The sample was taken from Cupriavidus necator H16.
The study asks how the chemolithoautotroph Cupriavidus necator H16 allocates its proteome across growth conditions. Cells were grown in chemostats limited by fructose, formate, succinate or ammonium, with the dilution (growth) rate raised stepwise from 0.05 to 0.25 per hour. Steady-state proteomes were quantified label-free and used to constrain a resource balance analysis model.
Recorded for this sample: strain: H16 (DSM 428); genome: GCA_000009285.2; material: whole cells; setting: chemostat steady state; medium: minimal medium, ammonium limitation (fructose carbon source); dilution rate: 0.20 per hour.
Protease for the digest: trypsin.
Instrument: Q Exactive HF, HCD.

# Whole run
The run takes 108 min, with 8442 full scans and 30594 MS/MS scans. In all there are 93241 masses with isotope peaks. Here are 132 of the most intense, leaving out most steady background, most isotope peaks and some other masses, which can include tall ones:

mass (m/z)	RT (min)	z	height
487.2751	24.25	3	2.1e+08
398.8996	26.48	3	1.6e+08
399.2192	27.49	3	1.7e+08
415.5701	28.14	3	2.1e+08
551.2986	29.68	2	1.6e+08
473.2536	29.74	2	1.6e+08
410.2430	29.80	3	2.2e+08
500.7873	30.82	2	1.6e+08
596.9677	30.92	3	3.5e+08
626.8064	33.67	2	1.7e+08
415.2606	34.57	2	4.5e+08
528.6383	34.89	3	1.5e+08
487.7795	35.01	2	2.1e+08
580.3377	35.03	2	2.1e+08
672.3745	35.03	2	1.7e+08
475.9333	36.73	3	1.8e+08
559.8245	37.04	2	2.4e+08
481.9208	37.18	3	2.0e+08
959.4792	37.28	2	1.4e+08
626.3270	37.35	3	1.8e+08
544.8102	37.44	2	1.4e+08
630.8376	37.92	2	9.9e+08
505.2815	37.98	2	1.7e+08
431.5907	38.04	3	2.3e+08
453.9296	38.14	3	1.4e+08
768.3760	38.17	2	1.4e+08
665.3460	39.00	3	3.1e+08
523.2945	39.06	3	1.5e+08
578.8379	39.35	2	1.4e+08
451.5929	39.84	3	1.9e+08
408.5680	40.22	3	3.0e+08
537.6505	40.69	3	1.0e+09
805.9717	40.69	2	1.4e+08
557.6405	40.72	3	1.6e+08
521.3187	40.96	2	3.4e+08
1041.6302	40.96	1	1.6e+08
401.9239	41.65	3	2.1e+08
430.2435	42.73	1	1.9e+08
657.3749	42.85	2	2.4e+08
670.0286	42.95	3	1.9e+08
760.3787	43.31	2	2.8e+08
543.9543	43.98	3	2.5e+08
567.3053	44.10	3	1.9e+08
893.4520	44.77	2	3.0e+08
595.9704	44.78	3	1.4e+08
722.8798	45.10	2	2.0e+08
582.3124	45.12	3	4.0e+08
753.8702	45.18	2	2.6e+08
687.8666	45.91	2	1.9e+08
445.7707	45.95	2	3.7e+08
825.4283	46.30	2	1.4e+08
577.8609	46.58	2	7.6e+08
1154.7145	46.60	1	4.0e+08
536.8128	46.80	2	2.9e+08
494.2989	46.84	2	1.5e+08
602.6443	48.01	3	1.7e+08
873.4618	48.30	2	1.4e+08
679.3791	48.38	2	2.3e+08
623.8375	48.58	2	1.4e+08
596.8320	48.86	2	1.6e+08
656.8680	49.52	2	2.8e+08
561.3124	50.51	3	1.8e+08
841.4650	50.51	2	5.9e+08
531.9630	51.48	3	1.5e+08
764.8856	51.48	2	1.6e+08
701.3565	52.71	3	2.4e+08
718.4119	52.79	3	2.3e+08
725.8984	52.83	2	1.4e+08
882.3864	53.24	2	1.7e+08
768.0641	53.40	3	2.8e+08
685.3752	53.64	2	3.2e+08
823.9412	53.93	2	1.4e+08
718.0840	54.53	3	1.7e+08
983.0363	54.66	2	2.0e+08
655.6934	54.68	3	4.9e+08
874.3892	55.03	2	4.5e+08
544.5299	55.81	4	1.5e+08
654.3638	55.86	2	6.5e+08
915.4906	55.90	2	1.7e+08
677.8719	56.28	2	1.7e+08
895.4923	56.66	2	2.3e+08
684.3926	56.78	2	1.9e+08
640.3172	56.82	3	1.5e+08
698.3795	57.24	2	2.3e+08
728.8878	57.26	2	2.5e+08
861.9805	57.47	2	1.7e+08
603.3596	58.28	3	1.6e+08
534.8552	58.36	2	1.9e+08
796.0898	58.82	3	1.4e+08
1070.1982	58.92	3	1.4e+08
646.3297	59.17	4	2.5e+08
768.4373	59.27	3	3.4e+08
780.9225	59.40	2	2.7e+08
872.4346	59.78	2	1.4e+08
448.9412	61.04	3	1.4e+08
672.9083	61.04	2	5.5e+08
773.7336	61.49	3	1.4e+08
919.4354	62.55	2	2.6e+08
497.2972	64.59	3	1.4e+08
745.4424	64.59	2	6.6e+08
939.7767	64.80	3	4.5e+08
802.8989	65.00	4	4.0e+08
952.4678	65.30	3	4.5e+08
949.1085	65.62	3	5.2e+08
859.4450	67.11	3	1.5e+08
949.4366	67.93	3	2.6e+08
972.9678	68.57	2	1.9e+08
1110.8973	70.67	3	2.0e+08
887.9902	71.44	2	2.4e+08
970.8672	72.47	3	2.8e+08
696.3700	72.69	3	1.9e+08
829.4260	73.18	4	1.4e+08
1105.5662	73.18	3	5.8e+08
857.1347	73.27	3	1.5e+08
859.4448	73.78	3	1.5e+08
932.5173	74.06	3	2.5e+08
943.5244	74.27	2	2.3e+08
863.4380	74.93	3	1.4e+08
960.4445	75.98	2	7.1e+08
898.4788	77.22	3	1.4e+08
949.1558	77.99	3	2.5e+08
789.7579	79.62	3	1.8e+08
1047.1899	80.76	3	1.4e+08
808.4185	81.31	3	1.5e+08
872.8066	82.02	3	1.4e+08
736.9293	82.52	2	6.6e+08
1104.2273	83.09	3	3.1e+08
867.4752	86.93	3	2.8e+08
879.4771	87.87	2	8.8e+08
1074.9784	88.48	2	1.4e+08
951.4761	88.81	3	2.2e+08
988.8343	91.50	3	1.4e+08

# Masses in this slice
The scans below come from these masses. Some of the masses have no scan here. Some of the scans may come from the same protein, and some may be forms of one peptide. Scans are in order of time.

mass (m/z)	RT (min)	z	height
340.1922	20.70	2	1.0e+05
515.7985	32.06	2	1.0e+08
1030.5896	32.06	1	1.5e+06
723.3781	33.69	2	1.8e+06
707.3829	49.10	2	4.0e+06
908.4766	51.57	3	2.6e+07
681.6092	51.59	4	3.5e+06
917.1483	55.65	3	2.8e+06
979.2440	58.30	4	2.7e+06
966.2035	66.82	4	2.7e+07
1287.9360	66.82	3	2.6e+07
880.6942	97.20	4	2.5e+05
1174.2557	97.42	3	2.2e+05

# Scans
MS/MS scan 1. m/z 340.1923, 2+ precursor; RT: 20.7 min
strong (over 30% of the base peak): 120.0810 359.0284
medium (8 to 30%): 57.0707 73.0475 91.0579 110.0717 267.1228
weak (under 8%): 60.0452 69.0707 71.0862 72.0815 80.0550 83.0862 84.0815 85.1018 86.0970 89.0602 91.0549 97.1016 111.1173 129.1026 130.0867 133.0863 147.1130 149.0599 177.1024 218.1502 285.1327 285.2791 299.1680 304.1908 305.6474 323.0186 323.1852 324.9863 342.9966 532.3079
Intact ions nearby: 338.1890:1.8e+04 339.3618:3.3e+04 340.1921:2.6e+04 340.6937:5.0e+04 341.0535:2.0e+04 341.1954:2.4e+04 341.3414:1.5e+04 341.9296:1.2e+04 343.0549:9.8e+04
Putative IDs:
1) FGGSLAK, probability 90%
Protein: Acetyl-CoA acetyltransferase (phaA, P14611)
Explained peaks: 120.08 imm. F; 86.10 imm. L/I; 532.31 y6; 84.08 imm. K-NH3; 147.11 y1; 129.10 y1-H2O; 60.05 imm. S; 130.09 y1-NH3; 218.15 y2; 177.10 a2

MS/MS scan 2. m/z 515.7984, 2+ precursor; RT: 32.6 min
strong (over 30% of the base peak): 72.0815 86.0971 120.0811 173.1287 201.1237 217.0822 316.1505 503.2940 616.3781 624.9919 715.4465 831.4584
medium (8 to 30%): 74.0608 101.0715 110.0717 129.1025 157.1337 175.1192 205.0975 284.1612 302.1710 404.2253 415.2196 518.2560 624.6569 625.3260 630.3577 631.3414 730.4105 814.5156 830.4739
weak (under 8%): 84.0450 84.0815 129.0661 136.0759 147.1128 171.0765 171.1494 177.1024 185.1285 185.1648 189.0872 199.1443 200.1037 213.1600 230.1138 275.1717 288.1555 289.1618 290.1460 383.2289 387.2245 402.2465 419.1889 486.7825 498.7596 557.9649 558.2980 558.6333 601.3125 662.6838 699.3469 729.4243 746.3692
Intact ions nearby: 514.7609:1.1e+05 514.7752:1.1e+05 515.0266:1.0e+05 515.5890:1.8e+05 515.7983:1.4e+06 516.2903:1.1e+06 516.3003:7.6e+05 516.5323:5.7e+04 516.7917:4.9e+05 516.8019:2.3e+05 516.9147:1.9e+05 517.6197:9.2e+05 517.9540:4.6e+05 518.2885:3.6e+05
Putative IDs:
1) TDVVIVSAAR, probability 99%
Protein: Acetyl-CoA acetyltransferase (phaA, P14611)
Explained peaks: 616.38 y6; 72.08 imm. V; 316.15 b3; 86.10 imm. L/I; 715.45 y7; 217.08 b2; 503.29 y5; 175.12 y1; 404.23 y4; 415.22 b4; 74.06 a1; 814.52 y8; 171.15 internal VV-CO; 189.09 a2; 213.16 internal VI; 199.14 internal VV; 185.16 internal VI-CO; 288.16 a3; 230.11 internal SAA; 387.22 a4

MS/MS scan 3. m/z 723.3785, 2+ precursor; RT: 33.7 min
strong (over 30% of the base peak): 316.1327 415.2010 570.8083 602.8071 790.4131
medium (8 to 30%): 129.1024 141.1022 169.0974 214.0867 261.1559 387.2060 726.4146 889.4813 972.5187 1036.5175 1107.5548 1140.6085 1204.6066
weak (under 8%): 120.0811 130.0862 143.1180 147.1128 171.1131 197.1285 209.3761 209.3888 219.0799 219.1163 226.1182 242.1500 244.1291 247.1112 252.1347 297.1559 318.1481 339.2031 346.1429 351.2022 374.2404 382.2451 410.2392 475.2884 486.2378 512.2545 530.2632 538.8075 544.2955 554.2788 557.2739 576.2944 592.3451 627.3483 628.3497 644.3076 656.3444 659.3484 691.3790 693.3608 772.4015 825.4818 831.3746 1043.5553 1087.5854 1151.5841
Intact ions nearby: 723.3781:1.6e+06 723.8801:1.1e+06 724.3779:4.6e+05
Putative IDs:
1) AGLPAM[+15.9949]VPAM[+15.9949]TINK, probability 99%
Protein: Acetyl-CoA acetyltransferase (phaA, P14611)
Explained peaks: 790.41 y7; 602.81 y11²⁺; 316.13 internal PAM[+15.9949]; 415.20 internal PAM[+15.9949]V; 570.81 y11-CH4SO²⁺; 889.48 y8; 726.41 y7-CH4SO; 169.10 internal PA; 261.16 y2; 1036.52 y9; 1204.61 y11; 1140.61 y11-CH4SO; 1107.55 y10; 141.10 internal PA-CO; 129.10 y1-H2O; 972.52 y9-CH4SO; 1043.56 y10-CH4SO; 242.15 b3; 656.34 b7; 147.11 y1; 628.35 a7; 219.12 internal M[+15.9949]V-CO; 825.48 y8-CH4SO; 659.35 y12²⁺; 475.29 y4; 512.25 internal PAM[+15.9949]VP; 247.11 internal M[+15.9949]V; 143.12 internal GL-CO; 691.38 parent-CH4SO²⁺; 219.08 internal AM[+15.9949]; 530.26 internal PAM[+15.9949]TI; 557.27 b6; 592.35 b7-CH4SO; 339.20 b4; 374.24 y3; 171.11 internal GL; 410.24 b5; 197.13 internal VP; 554.28 y10²⁺; 693.36 y6; 382.25 a5; 244.13 y2-NH3; 130.09 y1-NH3; 318.15 internal AM[+15.9949]V; 644.31 internal PAM[+15.9949]TIN; 627.35 y12-CH4SO²⁺; 772.40 y7-H2O

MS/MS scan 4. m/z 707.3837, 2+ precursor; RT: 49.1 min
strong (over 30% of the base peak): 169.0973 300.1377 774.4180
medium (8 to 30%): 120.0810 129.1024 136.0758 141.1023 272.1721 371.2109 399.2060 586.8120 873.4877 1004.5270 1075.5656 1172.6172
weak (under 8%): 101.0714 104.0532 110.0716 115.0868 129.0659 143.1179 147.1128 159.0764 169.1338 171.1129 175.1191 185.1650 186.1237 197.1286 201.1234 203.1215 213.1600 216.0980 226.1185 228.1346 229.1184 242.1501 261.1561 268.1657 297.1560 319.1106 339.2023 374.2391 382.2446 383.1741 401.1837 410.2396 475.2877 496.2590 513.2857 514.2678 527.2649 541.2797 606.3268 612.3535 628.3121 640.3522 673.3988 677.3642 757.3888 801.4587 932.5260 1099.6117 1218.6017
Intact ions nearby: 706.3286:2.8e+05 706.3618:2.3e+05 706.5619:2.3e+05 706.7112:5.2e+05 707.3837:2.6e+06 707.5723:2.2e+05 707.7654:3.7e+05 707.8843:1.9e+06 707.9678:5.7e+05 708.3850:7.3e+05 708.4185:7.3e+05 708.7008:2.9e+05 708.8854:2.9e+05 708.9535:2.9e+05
Compared with scan 3, the neutral mass is about 31.99 Da lighter. The peaks in common include scan 3's b3, b4, b5, y1, y2, y3 and y4. Moved by the same mass, divided by the ion's charge: that scan's y9 to 1004.53, y10 to 1075.57, y11 to 1172.62, y11²⁺ to 586.81.
Putative IDs:
1) AGLPAMVPAMTINK, probability 99%
Protein: Acetyl-CoA acetyltransferase (phaA, P14611)
Explained peaks: 774.42 y7; 300.14 internal PAM; 169.10 internal PA; 399.21 internal PAMV; 1004.53 y9; 586.81 y11²⁺; 1172.62 y11; 141.10 internal PA-CO; 873.49 y8; 1075.57 y10; 129.10 y1-H2O; 261.16 y2; 475.29 y4; 242.15 b3; 101.07 a2; 496.26 internal PAMVP; 401.18 internal PAMT; 197.13 internal VP; 612.35 a7; 147.11 y1; 541.28 b6; 757.39 y7-NH3; 410.24 b5; 268.17 internal GLP; 514.27 internal PAMTI; 374.24 y3; 677.36 y6; 513.29 a6; 606.33 y5; 143.12 internal GL-CO; 129.07 b2; 228.13 internal IN; 169.13 internal VP-CO; 382.24 a5; 628.31 internal PAMTIN; 104.05 imm. M; 339.20 b4; 640.35 b7; 171.11 internal GL

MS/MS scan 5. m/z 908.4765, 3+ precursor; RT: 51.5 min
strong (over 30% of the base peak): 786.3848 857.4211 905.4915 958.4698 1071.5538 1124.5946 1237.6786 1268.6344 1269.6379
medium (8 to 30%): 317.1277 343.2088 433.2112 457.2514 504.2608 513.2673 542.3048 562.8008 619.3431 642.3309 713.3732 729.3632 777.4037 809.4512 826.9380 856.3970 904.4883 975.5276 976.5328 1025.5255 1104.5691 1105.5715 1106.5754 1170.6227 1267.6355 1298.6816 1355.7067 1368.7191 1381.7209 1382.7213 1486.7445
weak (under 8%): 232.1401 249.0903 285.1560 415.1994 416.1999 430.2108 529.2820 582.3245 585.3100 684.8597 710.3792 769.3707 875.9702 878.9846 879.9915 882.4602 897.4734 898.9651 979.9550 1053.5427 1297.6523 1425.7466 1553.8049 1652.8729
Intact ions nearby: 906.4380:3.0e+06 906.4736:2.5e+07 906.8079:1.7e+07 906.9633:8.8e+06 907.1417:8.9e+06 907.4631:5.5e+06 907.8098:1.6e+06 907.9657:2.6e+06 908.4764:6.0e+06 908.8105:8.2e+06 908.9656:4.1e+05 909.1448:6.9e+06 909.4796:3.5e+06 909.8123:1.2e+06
Putative IDs:
1) AGVKPEQVSEVIMGQVLTAGSGQNPAR, probability 99%
Protein: Acetyl-CoA acetyltransferase (phaA, P14611)
Explained peaks: 786.38 y8; 1071.55 y11; 958.47 y10; 857.42 y9; 1124.59 b11; 1237.68 b12; 562.80 b11²⁺; 642.33 y6; 729.36 y7; 1025.53 b10; 1170.62 y12; 1355.71 y14; 343.21 y3; 1106.58 b11-H2O; 513.27 b10²⁺; 619.34 b12²⁺; 317.13 internal MGQ; 826.94 b16²⁺; 809.45 b8; 1368.72 b13; 457.25 y4; 777.40 b15²⁺; 713.37 b14²⁺; 1298.68 y13; 504.26 b10-H2O²⁺; 1486.74 y15; 285.16 internal GQV; 1425.75 b14; 1553.80 b15; 1053.54 y11-H2O; 684.86 b13²⁺; 1652.87 b16; 585.31 y5; 430.21 internal IMGQ; 582.32 b6; 710.38 b7

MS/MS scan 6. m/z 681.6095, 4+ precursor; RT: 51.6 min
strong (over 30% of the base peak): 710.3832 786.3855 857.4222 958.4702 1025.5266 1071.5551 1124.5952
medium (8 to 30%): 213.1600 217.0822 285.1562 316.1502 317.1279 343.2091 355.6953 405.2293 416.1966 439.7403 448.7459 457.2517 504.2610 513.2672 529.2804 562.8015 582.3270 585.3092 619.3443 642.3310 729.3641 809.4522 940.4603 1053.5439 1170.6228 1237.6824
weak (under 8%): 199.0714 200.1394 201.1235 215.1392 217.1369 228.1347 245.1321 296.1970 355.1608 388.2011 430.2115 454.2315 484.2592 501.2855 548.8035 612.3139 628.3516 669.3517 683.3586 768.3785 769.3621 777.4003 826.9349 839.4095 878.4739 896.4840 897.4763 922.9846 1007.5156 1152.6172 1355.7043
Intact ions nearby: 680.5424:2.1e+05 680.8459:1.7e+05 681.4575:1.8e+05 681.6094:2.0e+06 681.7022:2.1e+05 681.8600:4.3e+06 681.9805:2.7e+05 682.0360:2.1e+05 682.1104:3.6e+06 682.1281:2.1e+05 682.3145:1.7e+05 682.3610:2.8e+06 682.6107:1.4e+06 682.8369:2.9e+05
The same neutral mass as scan 5, at another charge and at about the same time. Shared peaks include that scan's y6, y7, y8, y9, y10, y11, y12 and y14.
Putative IDs:
1) AGVKPEQVSEVIMGQVLTAGSGQNPAR, probability 99%
Protein: Acetyl-CoA acetyltransferase (phaA, P14611)
Explained peaks: 786.39 y8; 958.47 y10; 857.42 y9; 1025.53 b10; 710.38 b7; 1071.56 y11; 1124.60 b11; 642.33 y6; 504.26 b10-H2O²⁺; 809.45 b8; 729.36 y7; 513.27 b10²⁺; 562.80 b11²⁺; 343.21 y3; 317.13 internal MGQ; 457.25 y4; 355.70 b7²⁺; 1237.68 b12; 285.16 internal GQV; 1170.62 y12; 439.74 b9-H2O²⁺; 217.08 internal SE; 619.34 b12²⁺; 316.15 internal VSE; 1053.54 y11-H2O; 405.23 b8²⁺; 582.33 b6; 585.31 y5; 940.46 y10-H2O; 416.20 internal MGQV; 448.75 b9²⁺; 213.16 internal VI; 896.48 b9; 878.47 b9-H2O; 769.36 y8-NH3; 1355.70 y14; 355.16 internal PEQ; 199.07 internal SE-H2O; 768.38 y8-H2O; 454.23 internal PEQV; 430.21 internal IMGQ; 669.35 y14-H2O²⁺; 228.13 b3; 777.40 b15²⁺; 826.93 b16²⁺; 839.41 y9-H2O; 200.14 a3; 215.14 internal LT; 245.13 internal IM; 217.14 internal IM-CO; 1152.62 y12-H2O; 1007.52 y20²⁺

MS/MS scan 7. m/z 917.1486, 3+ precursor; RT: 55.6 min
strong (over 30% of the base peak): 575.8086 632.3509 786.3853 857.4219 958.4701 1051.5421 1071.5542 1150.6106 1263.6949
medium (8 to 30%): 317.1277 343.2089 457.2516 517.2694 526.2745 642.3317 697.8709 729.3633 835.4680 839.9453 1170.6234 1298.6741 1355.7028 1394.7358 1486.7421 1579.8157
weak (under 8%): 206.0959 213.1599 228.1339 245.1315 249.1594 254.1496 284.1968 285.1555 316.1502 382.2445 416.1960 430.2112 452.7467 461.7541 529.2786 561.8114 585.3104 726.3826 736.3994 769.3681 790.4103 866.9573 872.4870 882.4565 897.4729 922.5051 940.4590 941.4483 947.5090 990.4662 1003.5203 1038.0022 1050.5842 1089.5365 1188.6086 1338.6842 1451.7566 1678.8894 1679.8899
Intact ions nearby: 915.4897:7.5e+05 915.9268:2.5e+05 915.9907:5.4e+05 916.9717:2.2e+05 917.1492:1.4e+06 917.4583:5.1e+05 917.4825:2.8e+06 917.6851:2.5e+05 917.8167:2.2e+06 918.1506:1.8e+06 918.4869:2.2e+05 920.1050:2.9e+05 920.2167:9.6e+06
Putative IDs: unidentified

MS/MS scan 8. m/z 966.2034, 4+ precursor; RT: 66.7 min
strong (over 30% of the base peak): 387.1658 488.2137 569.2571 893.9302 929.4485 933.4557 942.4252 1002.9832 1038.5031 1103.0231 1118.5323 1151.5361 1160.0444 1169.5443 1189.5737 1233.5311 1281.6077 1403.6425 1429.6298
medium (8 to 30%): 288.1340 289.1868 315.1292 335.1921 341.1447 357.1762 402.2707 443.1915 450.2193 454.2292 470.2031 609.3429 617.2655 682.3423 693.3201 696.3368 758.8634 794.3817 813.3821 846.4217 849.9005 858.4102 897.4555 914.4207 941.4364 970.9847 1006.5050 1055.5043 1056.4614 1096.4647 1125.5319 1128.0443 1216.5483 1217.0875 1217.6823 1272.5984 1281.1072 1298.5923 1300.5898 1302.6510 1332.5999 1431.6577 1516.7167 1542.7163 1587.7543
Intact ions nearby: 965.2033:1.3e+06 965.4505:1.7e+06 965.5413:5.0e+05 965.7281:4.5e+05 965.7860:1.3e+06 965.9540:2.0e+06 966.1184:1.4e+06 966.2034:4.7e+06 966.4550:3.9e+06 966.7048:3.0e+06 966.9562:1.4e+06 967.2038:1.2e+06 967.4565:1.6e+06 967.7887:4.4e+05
Putative IDs:
1) AEWTPQDLDLMEINEAFAAQALAVHQQM[+15.9949]GWDTSK via the M+1 peak, probability 90%
Protein: Acetyl-CoA acetyltransferase (phaA, P14611)
Explained peaks: 1002.98 y18²⁺; 1038.50 y19²⁺; 488.21 b4; 929.45 y17²⁺; 893.93 y16²⁺; 1160.04 y21²⁺; 1169.54 b10; 1233.53 y10; 569.26 internal PQDLD; 1429.63 b12; 1403.64 y12; 387.17 b3; 1103.02 y20²⁺; 1281.61 y23²⁺ 13C; 1151.54 b10-H2O; 335.19 y3; 341.14 internal PQD; 794.38 y14²⁺; 1300.59 b11; 1332.60 y11; 1056.46 b9; 315.13 internal NEA; 858.41 y15²⁺; 288.13 internal WT; 941.44 b8; 849.90 y15-NH3²⁺; 1006.51 y19-CH4SO²⁺; 970.98 y18-CH4SO²⁺; 682.34 internal PQDLDL; 450.22 y4; 1281.11 y23²⁺; 758.86 y13²⁺; 1516.72 y13; 1096.46 y9; 1128.04 y21-CH4SO²⁺; 357.18 internal QDL; 454.23 internal PQDL; 693.32 y6; 897.46 y17-CH4SO²⁺; 1587.75 y14; 1272.60 y23-NH3²⁺; 617.27 y10²⁺; 470.20 b4-H2O; 1542.72 b13

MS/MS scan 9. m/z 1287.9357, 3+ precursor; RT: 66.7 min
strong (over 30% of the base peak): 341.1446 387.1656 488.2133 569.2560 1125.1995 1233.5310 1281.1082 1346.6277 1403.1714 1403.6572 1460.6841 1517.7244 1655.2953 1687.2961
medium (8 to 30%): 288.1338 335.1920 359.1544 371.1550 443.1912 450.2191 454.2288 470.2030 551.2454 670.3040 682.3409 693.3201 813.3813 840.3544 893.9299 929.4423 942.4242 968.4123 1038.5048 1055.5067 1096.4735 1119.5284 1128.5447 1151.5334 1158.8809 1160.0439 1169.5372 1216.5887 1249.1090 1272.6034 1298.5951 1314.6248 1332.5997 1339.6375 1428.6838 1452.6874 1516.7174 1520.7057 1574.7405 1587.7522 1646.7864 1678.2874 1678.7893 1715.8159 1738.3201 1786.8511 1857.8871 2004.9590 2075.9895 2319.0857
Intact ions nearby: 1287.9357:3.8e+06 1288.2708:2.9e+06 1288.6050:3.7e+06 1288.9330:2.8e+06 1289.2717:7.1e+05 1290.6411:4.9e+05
Putative IDs:
1) AEWTPQDLDLMEINEAFAAQALAVHQQM[+15.9949]GWDTSK via the M+1 peak, probability 90%
Protein: Acetyl-CoA acetyltransferase (phaA, P14611)
Explained peaks: 1687.30 y30²⁺; 488.21 b4; 387.17 b3; 1233.53 y10; 569.26 internal PQDLD; 341.14 internal PQD; 1517.72 y13 13C; 1346.63 y24²⁺; 1460.68 y26²⁺; 1281.11 y23²⁺; 1403.17 y25²⁺; 1655.30 y30-CH4SO²⁺; 288.13 internal WT; 1160.04 y21²⁺; 1516.72 y13; 1216.59 y22²⁺; 1678.79 y30-NH3²⁺; 1169.54 b10; 1574.74 y28²⁺; 335.19 y3; 1587.75 y14; 1332.60 y11; 1786.85 y16; 454.23 internal PQDL; 1857.89 y17; 929.44 y17²⁺; 682.34 internal PQDLDL; 1096.47 y9; 693.32 y6; 450.22 y4; 1038.50 y19²⁺; 1715.82 y15; 470.20 b4-H2O; 2004.96 y18; 1428.68 y26-CH4SO²⁺; 968.41 y8; 1339.64 y12-CH4SO; 1314.62 y24-CH4SO²⁺; 1158.88 y31³⁺; 1678.29 y30-H2O²⁺; 1272.60 y23-NH3²⁺; 840.35 y7; 893.93 y16²⁺; 1151.53 b10-H2O; 2319.09 y21; 2075.99 y19; 1249.11 y23-CH4SO²⁺

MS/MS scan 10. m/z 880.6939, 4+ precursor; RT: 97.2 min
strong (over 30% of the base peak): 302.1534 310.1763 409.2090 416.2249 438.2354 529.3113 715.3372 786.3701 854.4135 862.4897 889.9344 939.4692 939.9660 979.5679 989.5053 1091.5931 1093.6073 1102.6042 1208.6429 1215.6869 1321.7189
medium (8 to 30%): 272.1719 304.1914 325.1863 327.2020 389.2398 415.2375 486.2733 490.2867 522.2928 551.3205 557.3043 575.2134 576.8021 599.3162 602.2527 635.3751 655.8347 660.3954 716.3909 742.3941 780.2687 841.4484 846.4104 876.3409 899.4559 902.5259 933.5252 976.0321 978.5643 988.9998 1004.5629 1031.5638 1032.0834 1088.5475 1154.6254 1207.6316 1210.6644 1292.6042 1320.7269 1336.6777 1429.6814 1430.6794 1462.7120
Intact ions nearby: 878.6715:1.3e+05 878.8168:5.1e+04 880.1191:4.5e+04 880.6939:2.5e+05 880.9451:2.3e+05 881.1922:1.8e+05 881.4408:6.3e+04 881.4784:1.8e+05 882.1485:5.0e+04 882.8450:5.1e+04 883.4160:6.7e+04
Putative IDs:
1) AVMLAANAIMAGDAEIVVAGGQENMSAAPHVLPGSR via the M+1 peak, probability 90%
Protein: Acetyl-CoA acetyltransferase (phaA, P14611)
Explained peaks: 416.22 y4; 862.49 y8; 854.41 y17²⁺; 529.31 y5; 939.97 y19²⁺ 13C; 889.93 y18²⁺; 1091.59 y11; 302.15 b3; 989.51 y20²⁺ 13C; 939.47 y19²⁺; 933.53 y9; 742.39 b8; 1430.68 b15 13C; 1004.56 y10; 1429.68 b15; 327.20 internal VVAG; 486.27 b5; 415.24 b4; 989.00 y20²⁺; 1336.68 y13

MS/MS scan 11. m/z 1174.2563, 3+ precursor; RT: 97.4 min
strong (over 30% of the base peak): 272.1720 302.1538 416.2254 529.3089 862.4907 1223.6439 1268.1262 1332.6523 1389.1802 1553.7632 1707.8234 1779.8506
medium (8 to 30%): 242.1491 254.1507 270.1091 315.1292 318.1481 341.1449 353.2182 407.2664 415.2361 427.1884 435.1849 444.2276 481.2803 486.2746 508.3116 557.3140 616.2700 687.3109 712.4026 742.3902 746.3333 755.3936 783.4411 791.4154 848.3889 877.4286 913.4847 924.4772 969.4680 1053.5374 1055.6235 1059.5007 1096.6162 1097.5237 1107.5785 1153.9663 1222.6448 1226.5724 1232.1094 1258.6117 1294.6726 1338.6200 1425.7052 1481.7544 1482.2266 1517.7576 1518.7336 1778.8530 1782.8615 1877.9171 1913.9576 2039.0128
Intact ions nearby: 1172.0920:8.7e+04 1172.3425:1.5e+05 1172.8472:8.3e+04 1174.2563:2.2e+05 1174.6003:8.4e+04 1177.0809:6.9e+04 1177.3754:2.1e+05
Putative IDs:
1) AVMLAANAIMAGDAEIVVAGGQENMSAAPHVLPGSR via the M+2 peak, probability 85%
Protein: Acetyl-CoA acetyltransferase (phaA, P14611)
Explained peaks: 416.23 y4; 862.49 y8; 1332.65 y27²⁺; 302.15 b3; 1223.64 y12 13C; 1779.85 y18 13C; 529.31 y5; 1707.82 y17; 1389.18 y28²⁺; 486.27 b5; 742.39 b8; 415.24 b4; 1778.85 y18; 1877.92 y19; 1481.75 y30²⁺; 315.13 internal GQE; 1258.61 y26-NH3²⁺; 557.31 b6; 1222.64 y12

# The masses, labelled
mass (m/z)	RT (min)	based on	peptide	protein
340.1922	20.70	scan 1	FGGSLAK	phaA
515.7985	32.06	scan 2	TDVVIVSAAR	phaA
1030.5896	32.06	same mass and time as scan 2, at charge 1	TDVVIVSAAR	phaA
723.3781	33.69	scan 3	AGLPAM[+15.9949]VPAM[+15.9949]TINK	phaA
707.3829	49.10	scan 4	AGLPAMVPAMTINK	phaA
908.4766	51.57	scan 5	AGVKPEQVSEVIMGQVLTAGSGQNPAR	phaA
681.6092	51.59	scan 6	AGVKPEQVSEVIMGQVLTAGSGQNPAR	phaA
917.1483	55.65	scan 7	unknown	-
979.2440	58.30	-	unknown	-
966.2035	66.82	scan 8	AEWTPQDLDLMEINEAFAAQALAVHQQM[+15.9949]GWDTSK via the M+1 peak	phaA
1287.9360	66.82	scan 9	AEWTPQDLDLMEINEAFAAQALAVHQQM[+15.9949]GWDTSK via the M+1 peak	phaA
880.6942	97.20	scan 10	AVMLAANAIMAGDAEIVVAGGQENMSAAPHVLPGSR via the M+1 peak	phaA
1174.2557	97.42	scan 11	AVMLAANAIMAGDAEIVVAGGQENMSAAPHVLPGSR via the M+2 peak	phaA

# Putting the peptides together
- Scans 1, 2, 3, 4, 5, 6, 8, 9, 10 and 11: 6 peptides of Acetyl-CoA acetyltransferase (phaA, P14611). These scans cover residues 2-11, 17-23, 41-67, 73-86, 94-129 and 304-337 of its 393 residues.